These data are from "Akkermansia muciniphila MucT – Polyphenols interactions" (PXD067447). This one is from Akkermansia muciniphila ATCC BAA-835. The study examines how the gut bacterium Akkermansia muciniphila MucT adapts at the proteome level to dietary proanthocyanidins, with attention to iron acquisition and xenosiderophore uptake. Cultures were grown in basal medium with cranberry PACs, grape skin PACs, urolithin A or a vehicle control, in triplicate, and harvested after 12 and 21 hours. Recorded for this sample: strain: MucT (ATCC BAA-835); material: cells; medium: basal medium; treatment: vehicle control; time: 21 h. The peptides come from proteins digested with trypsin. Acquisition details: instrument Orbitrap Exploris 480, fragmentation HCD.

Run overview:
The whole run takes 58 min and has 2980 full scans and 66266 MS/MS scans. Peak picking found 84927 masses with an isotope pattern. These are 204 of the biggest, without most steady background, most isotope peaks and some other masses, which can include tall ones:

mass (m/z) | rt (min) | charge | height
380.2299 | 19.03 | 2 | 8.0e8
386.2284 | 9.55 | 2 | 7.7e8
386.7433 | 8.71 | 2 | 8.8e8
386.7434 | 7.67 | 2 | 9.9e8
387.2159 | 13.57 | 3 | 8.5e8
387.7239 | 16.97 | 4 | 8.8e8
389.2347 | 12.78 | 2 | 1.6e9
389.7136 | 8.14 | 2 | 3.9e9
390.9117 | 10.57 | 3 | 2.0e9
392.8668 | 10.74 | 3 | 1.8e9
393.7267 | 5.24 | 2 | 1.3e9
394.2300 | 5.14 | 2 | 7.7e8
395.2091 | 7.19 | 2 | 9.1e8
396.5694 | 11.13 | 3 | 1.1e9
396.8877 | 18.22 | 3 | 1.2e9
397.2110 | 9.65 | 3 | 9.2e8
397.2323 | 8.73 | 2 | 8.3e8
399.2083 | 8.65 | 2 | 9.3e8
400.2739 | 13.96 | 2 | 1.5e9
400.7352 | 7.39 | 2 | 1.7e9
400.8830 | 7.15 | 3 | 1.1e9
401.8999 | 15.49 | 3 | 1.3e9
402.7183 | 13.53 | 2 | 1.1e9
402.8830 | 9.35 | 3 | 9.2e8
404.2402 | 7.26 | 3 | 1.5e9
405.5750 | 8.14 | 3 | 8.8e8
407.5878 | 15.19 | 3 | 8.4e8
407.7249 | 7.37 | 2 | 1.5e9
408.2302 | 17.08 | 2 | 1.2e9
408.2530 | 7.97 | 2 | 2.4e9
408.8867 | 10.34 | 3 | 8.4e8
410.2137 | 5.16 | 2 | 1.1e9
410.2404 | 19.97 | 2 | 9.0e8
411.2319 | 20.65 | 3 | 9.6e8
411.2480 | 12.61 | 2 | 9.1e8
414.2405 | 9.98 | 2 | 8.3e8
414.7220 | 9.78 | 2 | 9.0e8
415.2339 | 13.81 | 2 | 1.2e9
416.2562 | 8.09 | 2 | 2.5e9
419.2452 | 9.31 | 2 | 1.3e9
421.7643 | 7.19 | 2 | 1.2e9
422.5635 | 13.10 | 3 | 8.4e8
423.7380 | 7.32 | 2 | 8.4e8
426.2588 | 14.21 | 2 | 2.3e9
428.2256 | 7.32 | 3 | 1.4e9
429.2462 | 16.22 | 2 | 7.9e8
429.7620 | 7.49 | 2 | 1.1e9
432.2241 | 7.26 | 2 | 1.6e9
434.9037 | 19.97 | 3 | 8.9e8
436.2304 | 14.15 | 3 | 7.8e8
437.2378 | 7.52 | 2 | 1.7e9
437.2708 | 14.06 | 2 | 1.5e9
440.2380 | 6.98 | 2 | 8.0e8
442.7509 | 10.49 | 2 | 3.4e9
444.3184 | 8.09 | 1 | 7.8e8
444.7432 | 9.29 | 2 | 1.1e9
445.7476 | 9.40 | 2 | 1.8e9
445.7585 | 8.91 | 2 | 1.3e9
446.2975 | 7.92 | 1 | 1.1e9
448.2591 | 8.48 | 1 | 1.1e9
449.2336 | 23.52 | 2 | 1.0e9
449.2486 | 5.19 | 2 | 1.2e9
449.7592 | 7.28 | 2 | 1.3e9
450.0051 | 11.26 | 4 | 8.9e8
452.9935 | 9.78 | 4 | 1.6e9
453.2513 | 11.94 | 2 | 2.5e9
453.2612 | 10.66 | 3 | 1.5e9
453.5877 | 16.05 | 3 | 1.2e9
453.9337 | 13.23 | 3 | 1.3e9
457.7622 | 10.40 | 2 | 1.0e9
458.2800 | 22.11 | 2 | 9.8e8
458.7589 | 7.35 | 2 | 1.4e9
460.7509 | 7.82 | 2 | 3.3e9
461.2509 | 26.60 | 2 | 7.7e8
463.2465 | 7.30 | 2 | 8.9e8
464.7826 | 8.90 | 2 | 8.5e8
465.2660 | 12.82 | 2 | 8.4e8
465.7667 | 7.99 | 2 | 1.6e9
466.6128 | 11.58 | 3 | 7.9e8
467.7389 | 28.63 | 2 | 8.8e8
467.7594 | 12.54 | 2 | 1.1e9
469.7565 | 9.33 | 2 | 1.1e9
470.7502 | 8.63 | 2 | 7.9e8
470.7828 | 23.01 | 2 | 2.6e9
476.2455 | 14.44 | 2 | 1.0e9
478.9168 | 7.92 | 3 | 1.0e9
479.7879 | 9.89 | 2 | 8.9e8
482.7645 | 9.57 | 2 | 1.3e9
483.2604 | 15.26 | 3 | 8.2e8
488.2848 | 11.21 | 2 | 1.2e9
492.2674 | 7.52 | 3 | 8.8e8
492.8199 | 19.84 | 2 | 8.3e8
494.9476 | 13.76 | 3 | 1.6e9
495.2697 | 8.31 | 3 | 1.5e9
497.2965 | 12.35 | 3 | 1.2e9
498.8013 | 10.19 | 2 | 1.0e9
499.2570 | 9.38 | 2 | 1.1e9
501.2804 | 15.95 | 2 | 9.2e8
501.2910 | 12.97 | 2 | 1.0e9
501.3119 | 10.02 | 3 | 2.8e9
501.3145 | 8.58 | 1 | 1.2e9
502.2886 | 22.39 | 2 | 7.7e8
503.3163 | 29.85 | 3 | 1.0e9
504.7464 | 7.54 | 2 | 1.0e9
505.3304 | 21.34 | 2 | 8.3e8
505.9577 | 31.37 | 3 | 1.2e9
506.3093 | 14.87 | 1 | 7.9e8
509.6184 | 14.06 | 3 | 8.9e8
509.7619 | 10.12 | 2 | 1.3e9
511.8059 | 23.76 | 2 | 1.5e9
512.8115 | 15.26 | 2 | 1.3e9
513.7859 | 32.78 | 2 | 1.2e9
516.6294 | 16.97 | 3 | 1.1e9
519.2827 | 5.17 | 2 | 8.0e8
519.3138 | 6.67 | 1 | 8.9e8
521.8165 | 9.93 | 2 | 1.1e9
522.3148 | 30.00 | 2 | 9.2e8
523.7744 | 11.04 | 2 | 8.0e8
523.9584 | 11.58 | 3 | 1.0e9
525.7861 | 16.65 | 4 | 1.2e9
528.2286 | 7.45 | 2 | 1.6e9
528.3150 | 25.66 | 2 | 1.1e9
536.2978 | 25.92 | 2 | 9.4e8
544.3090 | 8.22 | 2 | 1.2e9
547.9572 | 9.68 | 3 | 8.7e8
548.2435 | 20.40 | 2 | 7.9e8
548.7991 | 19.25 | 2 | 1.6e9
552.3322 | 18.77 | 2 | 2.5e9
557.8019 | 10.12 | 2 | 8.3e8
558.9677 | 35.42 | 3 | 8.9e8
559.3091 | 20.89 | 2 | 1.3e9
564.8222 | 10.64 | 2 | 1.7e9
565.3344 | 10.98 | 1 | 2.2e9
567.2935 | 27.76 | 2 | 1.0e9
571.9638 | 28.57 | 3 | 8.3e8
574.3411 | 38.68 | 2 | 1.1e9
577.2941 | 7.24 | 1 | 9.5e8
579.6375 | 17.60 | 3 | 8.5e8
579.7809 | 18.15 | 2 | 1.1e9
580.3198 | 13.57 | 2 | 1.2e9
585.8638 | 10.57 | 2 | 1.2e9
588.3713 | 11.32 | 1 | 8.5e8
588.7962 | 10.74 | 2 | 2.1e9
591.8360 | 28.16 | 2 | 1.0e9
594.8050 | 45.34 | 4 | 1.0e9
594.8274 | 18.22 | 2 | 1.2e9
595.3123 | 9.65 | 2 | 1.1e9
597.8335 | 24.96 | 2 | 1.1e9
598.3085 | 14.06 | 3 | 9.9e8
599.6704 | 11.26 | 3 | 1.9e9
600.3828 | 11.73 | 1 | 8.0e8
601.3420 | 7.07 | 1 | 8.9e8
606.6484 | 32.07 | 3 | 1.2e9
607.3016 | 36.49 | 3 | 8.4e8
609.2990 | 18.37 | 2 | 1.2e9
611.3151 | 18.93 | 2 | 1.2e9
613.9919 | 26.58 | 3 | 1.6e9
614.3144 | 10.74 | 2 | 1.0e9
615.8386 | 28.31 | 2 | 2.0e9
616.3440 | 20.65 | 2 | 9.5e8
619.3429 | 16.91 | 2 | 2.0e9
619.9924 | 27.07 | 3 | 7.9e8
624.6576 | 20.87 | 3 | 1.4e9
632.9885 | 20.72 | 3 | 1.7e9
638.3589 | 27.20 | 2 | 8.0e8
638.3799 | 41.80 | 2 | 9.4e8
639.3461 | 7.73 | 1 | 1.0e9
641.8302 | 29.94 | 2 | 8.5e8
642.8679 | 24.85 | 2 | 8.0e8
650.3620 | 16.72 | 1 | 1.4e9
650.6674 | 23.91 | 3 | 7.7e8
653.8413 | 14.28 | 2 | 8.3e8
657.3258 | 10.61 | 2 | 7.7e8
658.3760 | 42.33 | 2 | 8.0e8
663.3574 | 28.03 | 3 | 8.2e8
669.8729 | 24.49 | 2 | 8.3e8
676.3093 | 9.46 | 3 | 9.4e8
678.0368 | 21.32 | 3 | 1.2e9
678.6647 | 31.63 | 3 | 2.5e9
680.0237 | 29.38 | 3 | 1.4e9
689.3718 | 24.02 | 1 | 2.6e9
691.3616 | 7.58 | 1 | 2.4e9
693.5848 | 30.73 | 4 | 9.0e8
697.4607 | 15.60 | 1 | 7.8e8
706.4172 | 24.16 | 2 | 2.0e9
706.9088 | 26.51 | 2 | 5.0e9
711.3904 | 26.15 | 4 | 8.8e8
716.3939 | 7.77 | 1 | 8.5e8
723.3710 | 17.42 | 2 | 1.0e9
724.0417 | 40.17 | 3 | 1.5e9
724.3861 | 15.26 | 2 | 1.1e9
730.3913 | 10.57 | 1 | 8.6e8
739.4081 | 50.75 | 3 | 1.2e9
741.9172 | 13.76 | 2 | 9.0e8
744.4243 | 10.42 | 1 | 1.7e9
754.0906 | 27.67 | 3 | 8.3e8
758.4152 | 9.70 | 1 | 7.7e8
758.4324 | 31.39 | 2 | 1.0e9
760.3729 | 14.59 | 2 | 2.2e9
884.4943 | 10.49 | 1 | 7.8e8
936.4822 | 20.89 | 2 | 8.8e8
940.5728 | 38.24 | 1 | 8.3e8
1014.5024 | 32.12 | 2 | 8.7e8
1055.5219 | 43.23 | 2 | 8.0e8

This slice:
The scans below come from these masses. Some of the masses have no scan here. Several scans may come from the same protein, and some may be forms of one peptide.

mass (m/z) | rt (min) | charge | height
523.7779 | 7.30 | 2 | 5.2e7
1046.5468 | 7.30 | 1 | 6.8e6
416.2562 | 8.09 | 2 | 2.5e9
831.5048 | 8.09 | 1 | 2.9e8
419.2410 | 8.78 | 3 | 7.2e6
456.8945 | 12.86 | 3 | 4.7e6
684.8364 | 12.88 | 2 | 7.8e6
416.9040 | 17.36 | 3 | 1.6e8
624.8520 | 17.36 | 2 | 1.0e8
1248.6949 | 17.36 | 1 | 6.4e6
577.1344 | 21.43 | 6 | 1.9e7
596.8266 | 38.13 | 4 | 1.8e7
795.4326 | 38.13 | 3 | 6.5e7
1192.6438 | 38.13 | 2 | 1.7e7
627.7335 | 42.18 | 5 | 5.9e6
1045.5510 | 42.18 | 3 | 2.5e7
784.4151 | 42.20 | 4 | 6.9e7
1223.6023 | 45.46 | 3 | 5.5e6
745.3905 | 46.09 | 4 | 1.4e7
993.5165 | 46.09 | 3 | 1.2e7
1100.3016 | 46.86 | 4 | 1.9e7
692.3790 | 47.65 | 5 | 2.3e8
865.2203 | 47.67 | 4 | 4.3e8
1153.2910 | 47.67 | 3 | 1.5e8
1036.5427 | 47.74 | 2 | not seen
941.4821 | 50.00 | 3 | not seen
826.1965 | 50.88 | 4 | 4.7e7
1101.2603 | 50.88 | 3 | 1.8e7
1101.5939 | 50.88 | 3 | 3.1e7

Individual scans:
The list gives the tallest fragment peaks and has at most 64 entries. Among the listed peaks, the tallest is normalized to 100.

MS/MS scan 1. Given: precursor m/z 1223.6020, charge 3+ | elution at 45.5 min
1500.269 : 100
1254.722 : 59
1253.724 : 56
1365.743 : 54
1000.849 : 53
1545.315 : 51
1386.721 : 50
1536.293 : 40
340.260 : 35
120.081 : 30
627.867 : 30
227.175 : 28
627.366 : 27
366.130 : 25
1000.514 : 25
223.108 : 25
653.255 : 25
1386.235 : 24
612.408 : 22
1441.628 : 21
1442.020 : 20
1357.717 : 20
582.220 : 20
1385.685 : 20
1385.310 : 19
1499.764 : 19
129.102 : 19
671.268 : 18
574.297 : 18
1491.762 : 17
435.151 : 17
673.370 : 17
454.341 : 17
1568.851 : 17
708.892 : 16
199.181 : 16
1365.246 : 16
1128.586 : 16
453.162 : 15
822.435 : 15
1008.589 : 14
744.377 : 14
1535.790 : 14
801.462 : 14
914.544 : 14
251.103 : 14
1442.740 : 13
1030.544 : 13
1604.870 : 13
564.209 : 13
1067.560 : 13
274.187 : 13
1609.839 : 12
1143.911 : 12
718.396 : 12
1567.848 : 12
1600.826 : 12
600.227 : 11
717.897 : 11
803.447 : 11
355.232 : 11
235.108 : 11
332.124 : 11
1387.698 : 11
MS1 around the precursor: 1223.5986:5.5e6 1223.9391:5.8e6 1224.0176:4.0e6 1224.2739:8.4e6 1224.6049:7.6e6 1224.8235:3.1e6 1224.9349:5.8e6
Interpreted peaks:
ion	m/z
y_2	274.19
y_5	574.30
y_6	673.37
y_7	801.46
y_8	914.54
y_11	1253.72
y_11^2	627.37
y_29^2	1499.76
b_2	251.10
b_3	366.13
b_4	453.16
b_5	600.23
b_6	671.27
b_4-H2O	435.15
b_5-H2O	582.22
b_6-H2O	653.26
a_2	223.11
Imm-F	120.08
y_11^2 13C	627.87
y_11 13C	1254.72
Proposed peptides:
#1 SYDSFAPMGPTFISADELGDGSGIPLELKVNGEVR - 85%
#2 SYDSFAPM(ox)GPTFISADELGDGAGIPLELKVNGEVR - 5%
From: 5-oxopent-3-ene-1,2,5-tricarboxylate decarboxylase (Amuc_0064, B2ULC0)

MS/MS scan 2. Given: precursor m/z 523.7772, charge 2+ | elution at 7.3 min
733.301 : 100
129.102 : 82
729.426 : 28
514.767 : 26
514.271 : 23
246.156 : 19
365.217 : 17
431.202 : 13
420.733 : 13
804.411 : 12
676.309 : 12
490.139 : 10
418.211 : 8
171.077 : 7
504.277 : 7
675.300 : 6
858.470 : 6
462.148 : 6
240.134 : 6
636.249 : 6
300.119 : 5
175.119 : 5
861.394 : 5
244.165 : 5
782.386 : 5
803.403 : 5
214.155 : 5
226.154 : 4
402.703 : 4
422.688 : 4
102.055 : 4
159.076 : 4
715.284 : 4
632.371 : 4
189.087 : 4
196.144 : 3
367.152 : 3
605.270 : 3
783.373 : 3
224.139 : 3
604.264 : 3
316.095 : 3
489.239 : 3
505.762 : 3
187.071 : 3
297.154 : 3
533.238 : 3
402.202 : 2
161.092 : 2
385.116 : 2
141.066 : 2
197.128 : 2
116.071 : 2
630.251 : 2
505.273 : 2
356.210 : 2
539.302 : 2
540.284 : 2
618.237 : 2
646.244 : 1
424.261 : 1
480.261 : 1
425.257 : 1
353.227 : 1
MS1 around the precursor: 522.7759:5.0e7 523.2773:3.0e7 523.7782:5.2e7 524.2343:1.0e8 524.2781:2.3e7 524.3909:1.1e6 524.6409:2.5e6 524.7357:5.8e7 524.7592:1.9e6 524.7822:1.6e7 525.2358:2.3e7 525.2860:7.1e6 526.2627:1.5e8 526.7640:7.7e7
Interpreted peaks:
ion	m/z
y_1	175.12
y_4	504.28
y_5	632.37
y_6	729.43
y_6^2	365.22
y_7	858.47
y_8^2	480.26
b_2	189.09
y_6-H2O^2	356.21
y_7-H2O^2	420.73
b_2-H2O	171.08
b_3-H2O	300.12
a_2	161.09
precursor-H2O^2	514.77
Imm-E	102.06
Proposed peptides:
#1 STEPKTVER - 95%
From: Small ribosomal subunit protein bS18 (Amuc_0094, B2ULP5)

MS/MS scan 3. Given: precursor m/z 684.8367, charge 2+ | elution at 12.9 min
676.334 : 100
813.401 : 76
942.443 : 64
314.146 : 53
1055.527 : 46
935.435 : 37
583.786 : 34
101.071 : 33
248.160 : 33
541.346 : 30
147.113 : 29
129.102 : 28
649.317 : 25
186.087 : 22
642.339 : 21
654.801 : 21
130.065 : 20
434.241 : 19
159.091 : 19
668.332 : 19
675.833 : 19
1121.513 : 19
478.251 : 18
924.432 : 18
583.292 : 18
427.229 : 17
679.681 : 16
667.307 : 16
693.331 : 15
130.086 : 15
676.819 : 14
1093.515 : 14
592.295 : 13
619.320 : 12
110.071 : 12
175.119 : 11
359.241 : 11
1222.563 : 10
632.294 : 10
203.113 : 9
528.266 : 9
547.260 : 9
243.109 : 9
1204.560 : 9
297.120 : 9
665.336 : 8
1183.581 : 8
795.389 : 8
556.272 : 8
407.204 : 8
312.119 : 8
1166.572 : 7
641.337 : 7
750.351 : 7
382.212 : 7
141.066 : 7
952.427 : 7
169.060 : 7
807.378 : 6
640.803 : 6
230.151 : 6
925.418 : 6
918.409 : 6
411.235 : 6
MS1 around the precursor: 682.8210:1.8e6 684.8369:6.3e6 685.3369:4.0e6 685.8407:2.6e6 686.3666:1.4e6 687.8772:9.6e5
Interpreted peaks:
ion	m/z
y_1	147.11
y_2	248.16
y_3	434.24
y_5	619.32
y_6	676.33
y_7	813.40
y_7^2	407.20
y_8	942.44
y_9	1055.53
y_9^2	528.27
y_10	1183.58
y_10^2	592.30
y_11^2	649.32
b_2	186.09
b_3	314.15
b_4	427.23
b_5	556.27
b_6	693.33
b_7	750.35
b_8	807.38
b_9	935.44
b_10	1121.51
b_11	1222.56
y_1-H2O	129.10
y_1-NH3	130.09
y_2-H2O	230.15
y_7-H2O	795.39
y_8-H2O	924.43
y_8-NH3	925.42
y_10-H2O^2	583.29
y_10-NH3^2	583.79
y_11-NH3^2	640.80
b_2-NH3	169.06
b_3-NH3	297.12
b_9-NH3	918.41
b_11-H2O	1204.56
a_6	665.34
a_10	1093.52
precursor-H2O^2	675.83
int(NQ)	243.11
Imm-Q	101.07
Imm-H	110.07
Imm-W	159.09
Proposed peptides:
#1 ANQLEHGGQWTK - 99%
From: 5-oxopent-3-ene-1,2,5-tricarboxylate decarboxylase (Amuc_0064, B2ULC0)

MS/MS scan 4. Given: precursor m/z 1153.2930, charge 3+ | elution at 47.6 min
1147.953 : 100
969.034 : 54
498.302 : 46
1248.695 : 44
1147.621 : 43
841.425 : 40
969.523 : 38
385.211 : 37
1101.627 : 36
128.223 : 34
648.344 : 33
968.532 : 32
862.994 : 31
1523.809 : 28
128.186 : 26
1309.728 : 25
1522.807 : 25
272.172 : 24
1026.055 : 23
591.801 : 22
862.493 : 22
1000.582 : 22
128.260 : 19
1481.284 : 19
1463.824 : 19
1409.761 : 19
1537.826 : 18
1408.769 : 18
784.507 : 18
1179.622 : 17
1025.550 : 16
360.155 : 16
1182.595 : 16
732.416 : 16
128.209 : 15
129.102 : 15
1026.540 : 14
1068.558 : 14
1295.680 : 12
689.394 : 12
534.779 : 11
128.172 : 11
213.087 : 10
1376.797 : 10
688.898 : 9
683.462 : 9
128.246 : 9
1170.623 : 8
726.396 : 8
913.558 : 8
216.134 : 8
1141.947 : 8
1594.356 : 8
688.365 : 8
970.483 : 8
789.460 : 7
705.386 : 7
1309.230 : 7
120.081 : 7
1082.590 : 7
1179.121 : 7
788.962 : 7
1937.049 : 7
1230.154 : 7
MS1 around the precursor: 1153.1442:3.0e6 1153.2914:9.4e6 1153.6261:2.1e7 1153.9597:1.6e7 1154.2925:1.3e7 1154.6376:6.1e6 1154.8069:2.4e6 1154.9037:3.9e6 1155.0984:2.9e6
Interpreted peaks:
ion	m/z
y_2	272.17
y_6	683.46
y_7	784.51
y_9	1000.58
y_10	1101.63
y_11	1248.70
y_12	1376.80
y_12^2	688.90
y_13	1463.82
y_13^2	732.42
y_14^2	788.96
y_15^2	862.49
y_17^2	968.53
y_18^2	1025.55
y_23^2	1309.23
b_4	498.30
b_6	726.40
b_7	841.43
b_9	1068.56
b_9^2	534.78
b_10	1182.60
b_10^2	591.80
b_11	1295.68
b_11^2	648.34
b_12	1408.77
b_13	1522.81
b_20^2	1179.12
precursor-NH3^3	1147.62
int(PD)	213.09
int(SK)	216.13
int(PDF)	360.16
int(PDFLSK)	688.37
Imm-F	120.08
y_12^2 13C	689.39
y_14^2 13C	789.46
y_15^2 13C	862.99
y_17^2 13C	969.03
y_18^2 13C	1026.06
precursor-NH3^3 13C	1147.95
b_20^2 13C	1179.62
b_12 13C	1409.76
b_13 13C	1523.81
Proposed peptides:
#1 RLDIPMDQVNLLNPDFLSKFTSETGKILPR - 99%
From: Small ribosomal subunit protein bS18 (Amuc_0094, B2ULP5)

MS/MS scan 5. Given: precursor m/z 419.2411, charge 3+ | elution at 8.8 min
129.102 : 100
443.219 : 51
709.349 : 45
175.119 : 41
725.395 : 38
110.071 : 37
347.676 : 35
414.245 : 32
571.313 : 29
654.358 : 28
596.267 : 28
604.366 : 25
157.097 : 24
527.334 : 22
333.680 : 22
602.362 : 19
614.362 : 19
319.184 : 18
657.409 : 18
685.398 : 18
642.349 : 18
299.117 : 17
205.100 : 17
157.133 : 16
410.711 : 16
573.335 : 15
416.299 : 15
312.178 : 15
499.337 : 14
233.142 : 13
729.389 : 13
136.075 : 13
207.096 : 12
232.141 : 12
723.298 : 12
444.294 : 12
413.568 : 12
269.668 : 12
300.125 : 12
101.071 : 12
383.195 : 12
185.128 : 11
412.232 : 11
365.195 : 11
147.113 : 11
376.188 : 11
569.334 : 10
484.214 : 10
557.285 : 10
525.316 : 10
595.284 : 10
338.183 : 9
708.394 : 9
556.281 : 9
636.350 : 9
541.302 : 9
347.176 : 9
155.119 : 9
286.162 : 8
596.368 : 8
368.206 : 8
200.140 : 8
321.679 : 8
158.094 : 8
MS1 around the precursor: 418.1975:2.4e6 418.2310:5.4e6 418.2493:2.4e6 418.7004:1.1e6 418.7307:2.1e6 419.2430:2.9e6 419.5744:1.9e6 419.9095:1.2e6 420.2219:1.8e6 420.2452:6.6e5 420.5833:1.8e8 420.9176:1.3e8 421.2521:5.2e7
Interpreted peaks:
ion	m/z
y_1	175.12
y_2	312.18
y_3	443.22
y_4	571.31
y_4^2	286.16
y_5	642.35
y_5^2	321.68
y_6	729.39
y_6^2	365.20
b_4	414.25
b_5	527.33
b_6	614.36
b_7	685.40
b_10^2	541.30
y_1-NH3	158.09
a_5	499.34
a_7	657.41
precursor-NH3^3	413.57
Imm-H	110.07
Proposed peptides:
#1 RVTGLSAKMHR - 99%
From: Small ribosomal subunit protein bS18 (Amuc_0094, B2ULP5)
Likely interfering peptide: LAELHGAK, 2+, precursor 419.74. Ions: y_1 147.11, b_2 185.13, y_4 412.23, y_5 525.32, y_6 654.36, y_7 725.40

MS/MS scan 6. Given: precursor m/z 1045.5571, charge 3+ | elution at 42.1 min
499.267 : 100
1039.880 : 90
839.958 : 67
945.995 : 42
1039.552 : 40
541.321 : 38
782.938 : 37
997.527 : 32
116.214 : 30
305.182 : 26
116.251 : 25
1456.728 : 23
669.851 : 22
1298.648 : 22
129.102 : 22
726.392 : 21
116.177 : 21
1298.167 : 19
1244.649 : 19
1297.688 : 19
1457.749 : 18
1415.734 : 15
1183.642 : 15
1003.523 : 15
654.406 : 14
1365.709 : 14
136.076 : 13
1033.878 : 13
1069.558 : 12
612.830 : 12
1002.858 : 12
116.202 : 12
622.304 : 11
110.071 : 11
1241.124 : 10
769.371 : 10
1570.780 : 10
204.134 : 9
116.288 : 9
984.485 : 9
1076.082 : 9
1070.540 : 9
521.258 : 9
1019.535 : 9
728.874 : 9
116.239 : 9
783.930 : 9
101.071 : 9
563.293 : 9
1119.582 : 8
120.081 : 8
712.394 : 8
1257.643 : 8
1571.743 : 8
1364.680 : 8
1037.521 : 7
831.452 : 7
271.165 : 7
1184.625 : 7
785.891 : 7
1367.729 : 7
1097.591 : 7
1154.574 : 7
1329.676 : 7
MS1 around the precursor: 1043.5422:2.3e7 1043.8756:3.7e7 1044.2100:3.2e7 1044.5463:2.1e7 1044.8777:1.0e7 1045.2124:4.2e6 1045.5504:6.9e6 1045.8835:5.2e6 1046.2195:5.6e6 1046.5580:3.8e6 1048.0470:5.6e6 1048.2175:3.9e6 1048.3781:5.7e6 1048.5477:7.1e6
Interpreted peaks:
ion	m/z
y_2	204.13
y_3	305.18
y_5	521.26
y_6	622.30
y_7	769.37
y_9	984.49
y_10	1097.59
y_11	1244.65
y_13	1456.73
y_13^2	728.87
y_14	1570.78
y_14^2	785.89
y_19^2	1069.56
y_22^2	1241.12
b_4	541.32
b_4^2	271.17
b_5	654.41
b_8	997.53
b_8^2	499.27
b_9^2	563.29
b_10^2	612.83
b_11^2	669.85
b_12^2	726.39
b_13^2	782.94
b_14^2	839.96
b_16^2	946.00
b_17^2	1019.54
b_18^2	1076.08
b_19^2	1119.58
b_20^2	1183.64
b_24^2	1415.73
y_1-H2O	129.10
b_14-NH3^2	831.45
b_25-NH3^2	1457.75
precursor-H2O^3	1039.55
precursor-NH3^3	1039.88
Imm-Q	101.07
Imm-F	120.08
Proposed peptides:
#1 RRLDIPMDQVNLLNPDFLSKFTSETGK - 90%
From: Small ribosomal subunit protein bS18 (Amuc_0094, B2ULP5)

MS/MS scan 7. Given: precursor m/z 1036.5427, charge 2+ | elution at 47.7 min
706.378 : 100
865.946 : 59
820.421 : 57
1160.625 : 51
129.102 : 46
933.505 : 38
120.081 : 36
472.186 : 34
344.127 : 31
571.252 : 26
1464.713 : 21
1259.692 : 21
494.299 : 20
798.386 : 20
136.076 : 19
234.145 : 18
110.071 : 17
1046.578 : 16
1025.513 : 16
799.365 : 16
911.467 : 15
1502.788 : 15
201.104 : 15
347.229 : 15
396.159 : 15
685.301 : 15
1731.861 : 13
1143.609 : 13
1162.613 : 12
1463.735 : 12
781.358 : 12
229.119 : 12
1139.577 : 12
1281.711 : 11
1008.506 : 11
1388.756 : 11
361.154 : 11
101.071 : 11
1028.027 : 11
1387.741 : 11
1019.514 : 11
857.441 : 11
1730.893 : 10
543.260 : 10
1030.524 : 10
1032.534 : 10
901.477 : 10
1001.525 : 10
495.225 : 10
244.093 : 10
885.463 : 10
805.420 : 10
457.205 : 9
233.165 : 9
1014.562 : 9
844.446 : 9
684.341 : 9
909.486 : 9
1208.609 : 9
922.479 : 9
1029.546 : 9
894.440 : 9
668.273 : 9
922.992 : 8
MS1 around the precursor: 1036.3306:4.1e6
Interpreted peaks:
ion	m/z
y_2	234.15
y_3	347.23
y_4	494.30
y_6	706.38
y_7	820.42
y_8	933.51
y_9	1046.58
y_10	1160.63
y_11	1259.69
y_12	1387.74
y_13	1502.79
y_15	1730.89
y_15^2	865.95
y_16^2	922.48
b_2	229.12
b_10	1139.58
y_1-H2O	129.10
y_10-NH3	1143.61
y_15-NH3^2	857.44
b_8-H2O	894.44
precursor-NH3^2	1028.03
int(DQ)	244.09
int(PMD)	344.13
int(DQVN)	457.21
int(PMDQ)	472.19
int(PMDQV)	571.25
int(PMDQVN)	685.30
Imm-Q	101.07
Imm-F	120.08
y_12 13C	1388.76
Proposed peptides:
#1 LDIPMDQVNLLNPDFLSK - 99%
From: Small ribosomal subunit protein bS18 (Amuc_0094, B2ULP5)

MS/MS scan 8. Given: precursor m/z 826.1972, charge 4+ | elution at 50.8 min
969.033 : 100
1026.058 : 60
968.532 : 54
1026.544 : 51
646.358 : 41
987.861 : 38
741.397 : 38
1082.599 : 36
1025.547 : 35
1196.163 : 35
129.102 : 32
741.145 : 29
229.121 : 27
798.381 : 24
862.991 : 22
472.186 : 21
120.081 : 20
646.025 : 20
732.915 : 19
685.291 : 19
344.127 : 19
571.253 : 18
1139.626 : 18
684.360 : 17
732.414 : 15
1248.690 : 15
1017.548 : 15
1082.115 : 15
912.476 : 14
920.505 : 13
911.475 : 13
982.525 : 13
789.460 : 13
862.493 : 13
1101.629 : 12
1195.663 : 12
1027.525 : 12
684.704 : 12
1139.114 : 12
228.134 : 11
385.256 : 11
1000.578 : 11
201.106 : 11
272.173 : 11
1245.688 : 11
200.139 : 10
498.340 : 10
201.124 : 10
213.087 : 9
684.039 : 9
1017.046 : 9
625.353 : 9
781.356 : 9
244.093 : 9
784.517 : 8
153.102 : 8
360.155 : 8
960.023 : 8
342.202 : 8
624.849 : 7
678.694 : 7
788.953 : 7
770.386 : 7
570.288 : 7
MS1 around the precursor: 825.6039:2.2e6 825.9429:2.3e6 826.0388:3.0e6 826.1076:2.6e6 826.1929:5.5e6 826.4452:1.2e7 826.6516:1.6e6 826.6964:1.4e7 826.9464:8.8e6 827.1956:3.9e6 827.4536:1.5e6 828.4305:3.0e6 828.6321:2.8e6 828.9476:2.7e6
Relative to scan 4, the neutral mass is about 156.10 Da lighter. Recurring here: that scan's y_9, y_10, y_11, y_13^2, y_14^2, y_15^2, y_17^2 and y_18^2. Moved by the same mass: scan 4's b_4 to 342.20 (b_3 here), b_6 to 570.29 (b_5 here).
Interpreted peaks:
ion	m/z
y_2	272.17
y_3	385.26
y_4	498.34
y_7	784.52
y_9	1000.58
y_10	1101.63
y_11	1248.69
y_11^2	624.85
y_13^2	732.41
y_14^2	788.95
y_15^2	862.49
y_17^2	968.53
y_17^3	646.03
y_18^2	1025.55
y_18^3	684.04
y_19^2	1082.12
y_21^2	1195.66
b_2	229.12
b_3	342.20
b_5	570.29
b_18^2	1027.53
y_17-NH3^2	960.02
y_18-NH3^2	1017.05
a_2	201.12
int(PMD)	344.13
int(PDF)	360.16
int(PMDQ)	472.19
int(PMDQV)	571.25
Imm-F	120.08
y_11^2 13C	625.35
y_17^3 13C	646.36
y_13^2 13C	732.92
y_14^2 13C	789.46
y_15^2 13C	862.99
y_17^2 13C	969.03
y_18-NH3^2 13C	1017.55
Proposed peptides:
#1 LDIPMDQVNLLNPDFLSKFTSETGKILPR - 99%
From: Small ribosomal subunit protein bS18 (Amuc_0094, B2ULP5)

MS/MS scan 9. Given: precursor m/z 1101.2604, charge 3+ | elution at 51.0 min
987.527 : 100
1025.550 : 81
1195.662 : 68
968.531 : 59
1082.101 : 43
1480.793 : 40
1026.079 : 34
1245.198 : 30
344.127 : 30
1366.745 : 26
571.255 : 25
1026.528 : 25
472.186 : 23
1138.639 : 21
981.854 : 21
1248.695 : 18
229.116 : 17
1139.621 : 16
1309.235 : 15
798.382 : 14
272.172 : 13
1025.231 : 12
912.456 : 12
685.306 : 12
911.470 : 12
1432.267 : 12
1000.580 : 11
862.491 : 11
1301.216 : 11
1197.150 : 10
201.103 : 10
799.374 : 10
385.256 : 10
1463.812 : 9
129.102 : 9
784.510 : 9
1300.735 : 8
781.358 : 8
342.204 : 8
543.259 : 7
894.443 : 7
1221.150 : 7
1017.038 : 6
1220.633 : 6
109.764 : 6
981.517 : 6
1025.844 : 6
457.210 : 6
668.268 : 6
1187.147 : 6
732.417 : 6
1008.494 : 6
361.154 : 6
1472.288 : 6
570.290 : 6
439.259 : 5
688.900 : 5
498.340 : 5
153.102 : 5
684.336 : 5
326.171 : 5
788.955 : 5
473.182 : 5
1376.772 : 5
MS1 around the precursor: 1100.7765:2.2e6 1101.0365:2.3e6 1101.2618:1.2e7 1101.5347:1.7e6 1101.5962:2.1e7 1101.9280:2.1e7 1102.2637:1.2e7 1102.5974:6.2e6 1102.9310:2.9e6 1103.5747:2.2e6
The same neutral mass as scan 8, at another charge and at about the same time. The peaks in common include that scan's y_11, y_13^2, y_14^2, y_15^2, y_17^2, y_18^2, y_19^2 and y_21^2.
Interpreted peaks:
ion	m/z
y_2	272.17
y_3	385.26
y_4	498.34
y_7	784.51
y_9	1000.58
y_11	1248.70
y_12	1376.77
y_12^2	688.90
y_13	1463.81
y_13^2	732.42
y_14^2	788.96
y_15^2	862.49
y_17^2	968.53
y_18^2	1025.55
y_19^2	1082.10
y_20^2	1138.64
y_21^2	1195.66
y_22^2	1245.20
y_23^2	1309.24
y_24^2	1366.75
y_25^2	1432.27
y_26^2	1480.79
y_26^3	987.53
b_2	229.12
b_3	342.20
b_4	439.26
b_5	570.29
b_8	912.46
y_18-NH3^2	1017.04
y_21-NH3^2	1187.15
y_26-NH3^2	1472.29
b_8-H2O	894.44
b_9-H2O	1008.49
int(DIP)	326.17
int(PMD)	344.13
int(DIPM)	457.21
int(PMDQ)	472.19
int(PMDQV)	571.26
Proposed peptides:
#1 LDIPMDQVNLLNPDFLSKFTSETGKILPR - 99%
From: Small ribosomal subunit protein bS18 (Amuc_0094, B2ULP5)

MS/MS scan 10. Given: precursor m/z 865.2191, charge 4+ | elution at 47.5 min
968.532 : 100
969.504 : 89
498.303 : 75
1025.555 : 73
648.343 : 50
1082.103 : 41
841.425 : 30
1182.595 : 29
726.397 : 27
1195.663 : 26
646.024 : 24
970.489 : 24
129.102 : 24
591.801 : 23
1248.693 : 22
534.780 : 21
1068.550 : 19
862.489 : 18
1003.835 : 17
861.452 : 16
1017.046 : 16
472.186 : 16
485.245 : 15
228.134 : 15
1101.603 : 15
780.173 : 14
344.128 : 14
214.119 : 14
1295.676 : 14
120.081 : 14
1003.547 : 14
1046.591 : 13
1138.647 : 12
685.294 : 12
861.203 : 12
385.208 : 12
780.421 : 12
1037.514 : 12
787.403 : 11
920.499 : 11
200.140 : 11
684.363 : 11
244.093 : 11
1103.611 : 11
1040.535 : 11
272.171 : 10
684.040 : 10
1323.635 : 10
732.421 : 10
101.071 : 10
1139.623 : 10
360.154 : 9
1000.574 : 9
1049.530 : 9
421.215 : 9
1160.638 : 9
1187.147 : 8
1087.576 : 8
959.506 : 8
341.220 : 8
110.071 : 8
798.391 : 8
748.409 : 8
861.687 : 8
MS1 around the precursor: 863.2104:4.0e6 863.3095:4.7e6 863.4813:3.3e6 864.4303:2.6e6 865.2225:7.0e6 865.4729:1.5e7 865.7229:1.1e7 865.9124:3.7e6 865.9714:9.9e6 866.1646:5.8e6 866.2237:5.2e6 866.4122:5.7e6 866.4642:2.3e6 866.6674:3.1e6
Same neutral mass as scan 4, in a different charge state and at about the same time. The peaks in common include scan 4's b_11^2, y_2, y_9, y_11, y_13^2, y_15^2, y_17^2 and y_18^2.
Interpreted peaks:
ion	m/z
y_2	272.17
y_9	1000.57
y_11	1248.69
y_13^2	732.42
y_15^2	862.49
y_17^2	968.53
y_17^3	646.02
y_18^2	1025.56
y_18^3	684.04
y_19^2	1082.10
y_20^2	1138.65
y_21^2	1195.66
b_4	498.30
b_6	726.40
b_7	841.43
b_7^2	421.22
b_8^2	485.25
b_9	1068.55
b_9^2	534.78
b_10	1182.60
b_10^2	591.80
b_11	1295.68
b_11^2	648.34
y_18-NH3^2	1017.05
y_21-NH3^2	1187.15
int(QV-CO)	200.14
int(VN)	214.12
int(QV)	228.13
int(DQ)	244.09
int(NLL)	341.22
int(PMD)	344.13
int(PDF)	360.15
int(PMDQ)	472.19
int(PMDQVN)	685.29
Imm-Q	101.07
Imm-F	120.08
Proposed peptides:
#1 RLDIPMDQVNLLNPDFLSKFTSETGKILPR - 90%
From: Small ribosomal subunit protein bS18 (Amuc_0094, B2ULP5)

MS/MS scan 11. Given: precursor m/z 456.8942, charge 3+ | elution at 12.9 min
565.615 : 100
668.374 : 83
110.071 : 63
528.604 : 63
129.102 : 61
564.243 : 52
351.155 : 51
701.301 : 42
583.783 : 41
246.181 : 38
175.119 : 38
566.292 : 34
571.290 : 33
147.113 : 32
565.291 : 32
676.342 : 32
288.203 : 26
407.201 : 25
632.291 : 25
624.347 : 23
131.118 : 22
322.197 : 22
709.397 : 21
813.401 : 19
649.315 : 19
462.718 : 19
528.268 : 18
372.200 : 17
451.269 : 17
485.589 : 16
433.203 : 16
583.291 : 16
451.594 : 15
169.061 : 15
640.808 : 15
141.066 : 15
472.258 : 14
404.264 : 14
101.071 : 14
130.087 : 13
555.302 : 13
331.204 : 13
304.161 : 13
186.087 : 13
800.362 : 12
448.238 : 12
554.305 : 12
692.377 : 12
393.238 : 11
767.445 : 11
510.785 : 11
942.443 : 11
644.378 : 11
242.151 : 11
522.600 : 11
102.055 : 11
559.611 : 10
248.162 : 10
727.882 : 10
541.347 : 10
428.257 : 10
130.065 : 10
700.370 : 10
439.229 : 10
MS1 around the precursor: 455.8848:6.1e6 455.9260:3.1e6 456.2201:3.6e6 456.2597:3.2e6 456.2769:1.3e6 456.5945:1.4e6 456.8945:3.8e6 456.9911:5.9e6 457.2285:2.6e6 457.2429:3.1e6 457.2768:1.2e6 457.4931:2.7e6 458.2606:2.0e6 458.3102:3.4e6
The same neutral mass as scan 3, at another charge and at about the same time. Shared peaks include scan 3's y_1, y_2, y_6, y_7, y_7^2, y_8, y_9^2 and y_11^2.
Interpreted peaks:
ion	m/z
y_1	147.11
y_2	248.16
y_6	676.34
y_7	813.40
y_7^2	407.20
y_8	942.44
y_9^2	528.27
y_11^2	649.32
b_2	186.09
y_1-H2O	129.10
y_1-NH3	130.09
y_8-H2O^2	462.72
y_10-H2O^2	583.29
y_10-NH3^2	583.78
y_11-NH3^2	640.81
b_2-NH3	169.06
Imm-Q	101.07
Imm-E	102.06
Imm-H	110.07
Proposed peptides:
#1 ANQLEHGGQWTK - 99%
From: 5-oxopent-3-ene-1,2,5-tricarboxylate decarboxylase (Amuc_0064, B2ULC0)

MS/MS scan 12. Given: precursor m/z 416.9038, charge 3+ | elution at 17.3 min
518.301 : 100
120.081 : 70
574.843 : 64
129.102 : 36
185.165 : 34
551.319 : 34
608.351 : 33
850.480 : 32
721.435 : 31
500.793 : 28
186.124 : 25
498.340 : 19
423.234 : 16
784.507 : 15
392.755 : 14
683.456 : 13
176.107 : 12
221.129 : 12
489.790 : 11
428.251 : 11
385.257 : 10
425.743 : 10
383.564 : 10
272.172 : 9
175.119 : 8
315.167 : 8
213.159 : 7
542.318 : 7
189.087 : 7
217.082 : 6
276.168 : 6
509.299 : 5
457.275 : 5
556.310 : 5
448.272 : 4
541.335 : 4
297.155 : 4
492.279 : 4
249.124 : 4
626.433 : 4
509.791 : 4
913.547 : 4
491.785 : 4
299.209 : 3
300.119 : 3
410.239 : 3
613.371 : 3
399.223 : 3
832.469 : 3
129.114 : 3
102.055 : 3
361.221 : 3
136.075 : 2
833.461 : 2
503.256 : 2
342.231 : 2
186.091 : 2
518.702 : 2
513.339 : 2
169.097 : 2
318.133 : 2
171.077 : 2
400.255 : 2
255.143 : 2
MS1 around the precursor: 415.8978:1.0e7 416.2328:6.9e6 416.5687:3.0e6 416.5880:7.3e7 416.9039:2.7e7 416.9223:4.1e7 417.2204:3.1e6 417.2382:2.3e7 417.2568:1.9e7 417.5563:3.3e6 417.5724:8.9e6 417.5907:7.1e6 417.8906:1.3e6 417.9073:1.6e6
Against scan 9, this peptide measures about 2053.07 Da lighter. Recurring here: that scan's y_2, y_3, y_4 and y_7.
Interpreted peaks:
ion	m/z
y_1	175.12
y_2	272.17
y_3	385.26
y_4	498.34
y_5	626.43
y_6	683.46
y_6^2	342.23
y_7	784.51
y_7^2	392.76
y_8	913.55
y_8^2	457.28
y_9^2	500.79
y_10^2	551.32
b_2	249.12
y_2-NH3	255.14
y_8-H2O^2	448.27
y_9-H2O^2	491.79
y_9-NH3^2	492.28
y_10-H2O^2	542.32
a_2	221.13
int(GKI)	299.21
int(TGKI)	400.26
Imm-E	102.06
Imm-F	120.08
Imm-R	129.11
Proposed peptides:
#1 FTSETGKILPR - 99%
From: Small ribosomal subunit protein bS18 (Amuc_0094, B2ULP5)
Likely interfering peptide: VLGKELGKFTR, 3+, precursor 416.59. Ions: b_2 213.16, y_2 276.17, y_3 423.23, y_5 608.35, y_6 721.44, y_7 850.48

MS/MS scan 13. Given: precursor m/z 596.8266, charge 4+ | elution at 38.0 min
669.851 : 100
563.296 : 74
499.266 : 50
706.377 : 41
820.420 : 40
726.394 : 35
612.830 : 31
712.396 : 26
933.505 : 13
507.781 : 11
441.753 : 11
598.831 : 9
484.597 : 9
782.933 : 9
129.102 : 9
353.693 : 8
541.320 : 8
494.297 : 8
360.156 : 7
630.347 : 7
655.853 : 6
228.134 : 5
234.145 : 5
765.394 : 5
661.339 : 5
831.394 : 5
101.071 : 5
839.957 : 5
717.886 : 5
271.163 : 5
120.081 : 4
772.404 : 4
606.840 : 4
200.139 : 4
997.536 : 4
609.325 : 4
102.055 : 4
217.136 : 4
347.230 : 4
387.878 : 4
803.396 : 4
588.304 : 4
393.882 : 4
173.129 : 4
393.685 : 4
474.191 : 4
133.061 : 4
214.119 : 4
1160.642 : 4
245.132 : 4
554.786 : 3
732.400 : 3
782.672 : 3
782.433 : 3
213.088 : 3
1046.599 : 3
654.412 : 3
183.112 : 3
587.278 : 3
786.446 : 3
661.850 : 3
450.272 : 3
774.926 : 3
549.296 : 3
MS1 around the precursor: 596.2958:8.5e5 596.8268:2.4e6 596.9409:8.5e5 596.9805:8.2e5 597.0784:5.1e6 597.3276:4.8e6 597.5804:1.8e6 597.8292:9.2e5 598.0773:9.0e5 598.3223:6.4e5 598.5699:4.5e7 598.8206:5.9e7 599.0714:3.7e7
Against scan 7, this peptide measures about 312.21 Da heavier. Shared peaks include that scan's y_2, y_3, y_4, y_6, y_7, y_8 and y_10. Moved by the same mass: that scan's b_2 to 541.32 (b_4 here).
Interpreted peaks:
ion	m/z
y_2	234.15
y_3	347.23
y_4	494.30
y_5	609.33
y_6	706.38
y_6^2	353.69
y_7	820.42
y_8	933.51
y_10	1160.64
y_11^2	630.35
b_4	541.32
b_4^2	271.16
b_7^2	441.75
b_8^2	499.27
b_9^2	563.30
b_10^2	612.83
b_11^2	669.85
b_12^2	726.39
b_12^3	484.60
b_13^2	782.93
b_14^2	839.96
y_1-H2O	129.10
y_7-NH3	803.40
b_9-NH3^2	554.79
b_11-NH3^2	661.34
b_12-NH3^2	717.89
int(QV-CO)	200.14
int(PD)	213.09
int(VN)	214.12
int(QV)	228.13
int(PDF)	360.16
Imm-Q	101.07
Imm-F	120.08
Proposed peptides:
#1 RRLDIPMDQVNLLNPDFLSK - 99%
From: Small ribosomal subunit protein bS18 (Amuc_0094, B2ULP5)

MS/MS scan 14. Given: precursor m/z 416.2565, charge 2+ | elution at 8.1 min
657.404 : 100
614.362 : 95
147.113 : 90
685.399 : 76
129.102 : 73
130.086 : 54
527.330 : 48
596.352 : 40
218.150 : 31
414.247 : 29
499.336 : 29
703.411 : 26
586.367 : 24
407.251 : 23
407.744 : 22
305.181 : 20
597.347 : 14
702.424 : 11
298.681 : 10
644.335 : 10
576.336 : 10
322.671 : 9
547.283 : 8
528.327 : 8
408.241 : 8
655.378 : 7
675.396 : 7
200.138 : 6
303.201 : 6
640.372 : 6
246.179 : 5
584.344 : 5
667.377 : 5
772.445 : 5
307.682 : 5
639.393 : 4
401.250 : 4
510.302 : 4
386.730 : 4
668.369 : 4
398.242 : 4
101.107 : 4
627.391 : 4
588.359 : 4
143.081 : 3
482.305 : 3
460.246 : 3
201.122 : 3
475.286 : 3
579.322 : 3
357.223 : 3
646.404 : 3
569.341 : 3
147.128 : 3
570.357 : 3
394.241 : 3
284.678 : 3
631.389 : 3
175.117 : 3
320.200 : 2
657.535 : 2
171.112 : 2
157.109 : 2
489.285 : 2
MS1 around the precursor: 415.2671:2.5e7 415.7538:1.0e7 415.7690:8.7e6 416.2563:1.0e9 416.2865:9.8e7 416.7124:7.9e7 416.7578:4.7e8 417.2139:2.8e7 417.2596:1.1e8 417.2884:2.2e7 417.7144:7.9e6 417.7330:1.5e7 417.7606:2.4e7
Relative to scan 5, this peptide measures about 424.20 Da lighter. Recurring here: scan 5's b_4, b_5, b_6 and b_7. Moved by the same mass: that scan's y_4 to 147.11 (y_1 here), y_5 to 218.15 (y_2 here), y_6 to 305.18 (y_3 here).
Interpreted peaks:
ion	m/z
y_1	147.11
y_2	218.15
y_3	305.18
y_5	475.29
y_6	576.34
y_7	675.40
b_3	357.22
b_4	414.25
b_5	527.33
b_6	614.36
b_6^2	307.68
b_7	685.40
y_1-H2O	129.10
y_1-NH3	130.09
y_2-H2O	200.14
y_2-NH3	201.12
b_5-NH3	510.30
b_6-H2O	596.35
b_6-H2O^2	298.68
b_7-NH3	668.37
a_5	499.34
a_6	586.37
a_7	657.40
precursor-H2O^2	407.25
precursor-NH3^2	407.74
int(GL)	171.11
Imm-K	101.11
Proposed peptides:
#1 RVTGLSAK - 99%
From: Small ribosomal subunit protein bS18 (Amuc_0094, B2ULP5)

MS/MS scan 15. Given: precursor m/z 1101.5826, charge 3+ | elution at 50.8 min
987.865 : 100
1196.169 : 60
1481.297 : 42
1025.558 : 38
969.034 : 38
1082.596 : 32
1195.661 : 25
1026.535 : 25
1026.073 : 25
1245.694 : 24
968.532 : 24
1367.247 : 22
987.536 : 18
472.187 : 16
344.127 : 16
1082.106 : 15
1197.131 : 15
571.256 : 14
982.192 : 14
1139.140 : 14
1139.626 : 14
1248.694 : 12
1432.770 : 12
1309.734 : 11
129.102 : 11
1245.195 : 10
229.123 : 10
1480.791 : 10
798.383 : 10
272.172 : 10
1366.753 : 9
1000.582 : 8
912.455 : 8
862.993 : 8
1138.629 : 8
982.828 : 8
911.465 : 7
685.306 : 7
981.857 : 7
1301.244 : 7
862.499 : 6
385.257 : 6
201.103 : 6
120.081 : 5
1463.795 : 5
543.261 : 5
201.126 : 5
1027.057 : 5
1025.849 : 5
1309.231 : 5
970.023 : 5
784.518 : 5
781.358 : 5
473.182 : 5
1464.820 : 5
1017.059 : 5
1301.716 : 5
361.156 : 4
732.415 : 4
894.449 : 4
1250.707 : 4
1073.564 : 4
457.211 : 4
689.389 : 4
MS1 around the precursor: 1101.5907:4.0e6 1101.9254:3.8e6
Against scan 12, this peptide measures about 2054.04 Da heavier. The peaks in common include that scan's y_2, y_3 and y_7.
Interpreted peaks:
ion	m/z
y_2	272.17
y_3	385.26
y_7	784.52
y_9	1000.58
y_11	1248.69
y_13	1463.80
y_13^2	732.42
y_15^2	862.50
y_17^2	968.53
y_18^2	1025.56
y_19^2	1082.11
y_20^2	1138.63
y_21^2	1196.17
y_22^2	1245.69
y_23^2	1309.73
y_24^2	1367.25
y_25^2	1432.77
y_26^2	1481.30
y_26^3	987.87
b_2	229.12
b_8	912.46
y_18-NH3^2	1017.06
y_19-NH3^2	1073.56
b_8-H2O	894.45
a_2	201.13
int(DIPM)	457.21
int(PMDQ)	472.19
int(PMDQV)	571.26
Imm-F	120.08
y_15^2 13C	862.99
y_17^2 13C	969.03
y_20^2 13C	1139.14
Proposed peptides:
#1 LDIPMDQVDLLNPDFLSKFTSETGKILPR - 99%
From: Small ribosomal subunit protein bS18 (Amuc_0094, B2ULP5) (or a close relative)

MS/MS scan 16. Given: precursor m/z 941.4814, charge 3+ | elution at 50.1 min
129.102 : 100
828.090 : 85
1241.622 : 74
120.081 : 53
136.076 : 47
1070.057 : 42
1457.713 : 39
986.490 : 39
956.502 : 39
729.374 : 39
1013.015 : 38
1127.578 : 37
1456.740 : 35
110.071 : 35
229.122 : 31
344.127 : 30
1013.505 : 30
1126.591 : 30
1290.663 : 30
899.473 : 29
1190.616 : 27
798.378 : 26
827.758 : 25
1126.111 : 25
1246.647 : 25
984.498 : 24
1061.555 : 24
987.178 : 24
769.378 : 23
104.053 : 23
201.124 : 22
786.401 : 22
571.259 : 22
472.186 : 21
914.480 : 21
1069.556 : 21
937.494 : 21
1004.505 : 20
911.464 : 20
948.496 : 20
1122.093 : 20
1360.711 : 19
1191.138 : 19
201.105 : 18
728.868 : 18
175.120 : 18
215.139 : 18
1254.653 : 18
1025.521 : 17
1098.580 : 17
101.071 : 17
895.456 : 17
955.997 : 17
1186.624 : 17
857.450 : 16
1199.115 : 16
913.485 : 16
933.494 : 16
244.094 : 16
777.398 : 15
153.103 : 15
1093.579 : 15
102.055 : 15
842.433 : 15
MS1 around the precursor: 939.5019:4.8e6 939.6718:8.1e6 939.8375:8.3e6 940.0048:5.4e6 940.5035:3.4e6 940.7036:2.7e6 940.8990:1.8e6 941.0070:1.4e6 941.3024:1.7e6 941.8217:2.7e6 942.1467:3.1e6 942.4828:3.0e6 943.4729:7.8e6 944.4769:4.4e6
Relative to scan 6, the neutral mass is about 312.23 Da lighter. Shared peaks include scan 6's y_7, y_9, y_13, y_13^2 and y_19^2.
Interpreted peaks:
ion	m/z
y_7	769.38
y_9	984.50
y_13	1456.74
y_13^2	728.87
y_15^2	842.43
y_17^2	956.00
y_19^2	1069.56
b_2	229.12
y_1-H2O	129.10
a_2	201.12
Imm-Q	101.07
Imm-E	102.06
Imm-M	104.05
Imm-F	120.08
y_19^2 13C	1070.06
Proposed peptides:
#1 LDIPMDQVNLLNPDFLSKFTSETGK - 90%
From: Small ribosomal subunit protein bS18 (Amuc_0094, B2ULP5)

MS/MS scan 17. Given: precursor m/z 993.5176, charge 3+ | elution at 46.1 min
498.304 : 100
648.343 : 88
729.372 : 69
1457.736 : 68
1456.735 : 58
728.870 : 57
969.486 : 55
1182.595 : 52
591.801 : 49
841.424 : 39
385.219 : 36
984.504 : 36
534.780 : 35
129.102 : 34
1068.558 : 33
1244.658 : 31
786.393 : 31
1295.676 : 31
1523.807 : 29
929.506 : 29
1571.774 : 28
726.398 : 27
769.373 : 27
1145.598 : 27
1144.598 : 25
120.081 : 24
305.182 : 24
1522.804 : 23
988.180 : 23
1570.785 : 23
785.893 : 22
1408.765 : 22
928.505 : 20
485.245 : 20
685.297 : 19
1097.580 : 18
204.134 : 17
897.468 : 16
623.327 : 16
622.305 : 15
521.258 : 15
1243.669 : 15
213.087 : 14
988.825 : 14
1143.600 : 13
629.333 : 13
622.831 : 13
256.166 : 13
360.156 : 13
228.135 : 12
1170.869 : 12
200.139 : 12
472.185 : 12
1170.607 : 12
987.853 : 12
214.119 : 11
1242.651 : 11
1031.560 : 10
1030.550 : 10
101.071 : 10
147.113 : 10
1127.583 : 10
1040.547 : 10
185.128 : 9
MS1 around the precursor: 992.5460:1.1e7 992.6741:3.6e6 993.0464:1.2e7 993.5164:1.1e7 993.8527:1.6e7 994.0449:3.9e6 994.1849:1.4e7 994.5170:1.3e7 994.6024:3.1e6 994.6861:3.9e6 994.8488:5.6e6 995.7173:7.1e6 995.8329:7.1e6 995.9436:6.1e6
Compared with scan 16, the neutral mass is about 156.11 Da heavier. The peaks in common include scan 16's y_7, y_9, y_13 and y_13^2.
Interpreted peaks:
ion	m/z
y_1	147.11
y_2	204.13
y_3	305.18
y_5	521.26
y_6	622.31
y_7	769.37
y_8	897.47
y_9	984.50
y_10	1097.58
y_11	1244.66
y_11^2	622.83
y_13	1456.74
y_13^2	728.87
y_14	1570.79
y_14^2	785.89
b_3	385.22
b_4	498.30
b_6	726.40
b_7	841.42
b_8	969.49
b_8^2	485.25
b_9	1068.56
b_9^2	534.78
b_10	1182.60
b_10^2	591.80
b_11	1295.68
b_11^2	648.34
b_12	1408.77
b_13	1522.80
y_1-H2O	129.10
b_20-NH3^2	1170.61
int(QV-CO)	200.14
int(PD)	213.09
int(VN)	214.12
int(QV)	228.14
int(PDF)	360.16
int(PMDQ)	472.19
int(PMDQVN)	685.30
Imm-Q	101.07
Imm-F	120.08
y_11^2 13C	623.33
y_13^2 13C	729.37
y_14^2 13C	786.39
y_13 13C	1457.74
b_13 13C	1523.81
Proposed peptides:
#1 RLDIPMDQVNLLNPDFLSKFTSETGK - 99%
From: Small ribosomal subunit protein bS18 (Amuc_0094, B2ULP5)

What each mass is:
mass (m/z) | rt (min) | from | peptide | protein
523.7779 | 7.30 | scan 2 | STEPKTVER | Small ribosomal subunit protein bS18 (B2ULP5)
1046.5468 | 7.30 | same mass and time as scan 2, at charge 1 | STEPKTVER | Small ribosomal subunit protein bS18 (B2ULP5)
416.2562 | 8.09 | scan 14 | RVTGLSAK | Small ribosomal subunit protein bS18 (B2ULP5)
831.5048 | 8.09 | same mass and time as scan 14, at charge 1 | RVTGLSAK | Small ribosomal subunit protein bS18 (B2ULP5)
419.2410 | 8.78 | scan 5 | RVTGLSAKMHR | Small ribosomal subunit protein bS18 (B2ULP5)
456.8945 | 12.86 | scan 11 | ANQLEHGGQWTK | 5-oxopent-3-ene-1,2,5-tricarboxylate decarboxylase (B2ULC0)
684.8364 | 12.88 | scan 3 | ANQLEHGGQWTK | 5-oxopent-3-ene-1,2,5-tricarboxylate decarboxylase (B2ULC0)
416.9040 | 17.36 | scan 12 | FTSETGKILPR | Small ribosomal subunit protein bS18 (B2ULP5)
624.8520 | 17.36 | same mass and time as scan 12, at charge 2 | FTSETGKILPR | Small ribosomal subunit protein bS18 (B2ULP5)
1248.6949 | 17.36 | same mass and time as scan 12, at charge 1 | FTSETGKILPR | Small ribosomal subunit protein bS18 (B2ULP5)
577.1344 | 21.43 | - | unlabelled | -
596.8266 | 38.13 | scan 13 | RRLDIPMDQVNLLNPDFLSK | Small ribosomal subunit protein bS18 (B2ULP5)
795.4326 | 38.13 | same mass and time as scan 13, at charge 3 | RRLDIPMDQVNLLNPDFLSK | Small ribosomal subunit protein bS18 (B2ULP5)
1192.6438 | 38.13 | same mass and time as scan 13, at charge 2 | RRLDIPMDQVNLLNPDFLSK | Small ribosomal subunit protein bS18 (B2ULP5)
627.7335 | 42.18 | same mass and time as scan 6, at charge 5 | RRLDIPMDQVNLLNPDFLSKFTSETGK | Small ribosomal subunit protein bS18 (B2ULP5)
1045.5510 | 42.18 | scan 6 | RRLDIPMDQVNLLNPDFLSKFTSETGK | Small ribosomal subunit protein bS18 (B2ULP5)
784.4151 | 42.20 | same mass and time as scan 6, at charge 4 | RRLDIPMDQVNLLNPDFLSKFTSETGK | Small ribosomal subunit protein bS18 (B2ULP5)
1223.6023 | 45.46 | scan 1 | SYDSFAPMGPTFISADELGDGSGIPLELKVNGEVR | 5-oxopent-3-ene-1,2,5-tricarboxylate decarboxylase (B2ULC0)
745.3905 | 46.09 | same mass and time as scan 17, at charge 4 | RLDIPMDQVNLLNPDFLSKFTSETGK | Small ribosomal subunit protein bS18 (B2ULP5)
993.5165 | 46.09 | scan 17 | RLDIPMDQVNLLNPDFLSKFTSETGK | Small ribosomal subunit protein bS18 (B2ULP5)
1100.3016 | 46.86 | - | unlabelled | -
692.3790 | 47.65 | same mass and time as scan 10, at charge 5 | RLDIPMDQVNLLNPDFLSKFTSETGKILPR | Small ribosomal subunit protein bS18 (B2ULP5)
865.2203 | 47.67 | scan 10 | RLDIPMDQVNLLNPDFLSKFTSETGKILPR | Small ribosomal subunit protein bS18 (B2ULP5)
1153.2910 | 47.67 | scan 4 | RLDIPMDQVNLLNPDFLSKFTSETGKILPR | Small ribosomal subunit protein bS18 (B2ULP5)
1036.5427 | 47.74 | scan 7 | LDIPMDQVNLLNPDFLSK | Small ribosomal subunit protein bS18 (B2ULP5)
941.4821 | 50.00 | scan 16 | LDIPMDQVNLLNPDFLSKFTSETGK | Small ribosomal subunit protein bS18 (B2ULP5)
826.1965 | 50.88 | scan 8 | LDIPMDQVNLLNPDFLSKFTSETGKILPR | Small ribosomal subunit protein bS18 (B2ULP5)
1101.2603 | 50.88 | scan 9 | LDIPMDQVNLLNPDFLSKFTSETGKILPR | Small ribosomal subunit protein bS18 (B2ULP5)
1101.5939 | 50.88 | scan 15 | LDIPMDQVDLLNPDFLSKFTSETGKILPR | Small ribosomal subunit protein bS18 (B2ULP5) (or a close relative)

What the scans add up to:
- Scans 1, 3 and 11: 2 peptides of 5-oxopent-3-ene-1,2,5-tricarboxylate decarboxylase (Amuc_0064, B2ULC0). These scans cover residues 169-180 and 183-217 of its 292 residues.
- Scans 2, 4, 5, 6, 7, 8, 9, 10, 12, 13, 14, 15, 16 and 17: 12 peptides of Small ribosomal subunit protein bS18 (Amuc_0094, B2ULP5). These scans cover residues 2-10 and 24-65 of its 81 residues. 1 of the peptides could also come from a close relative.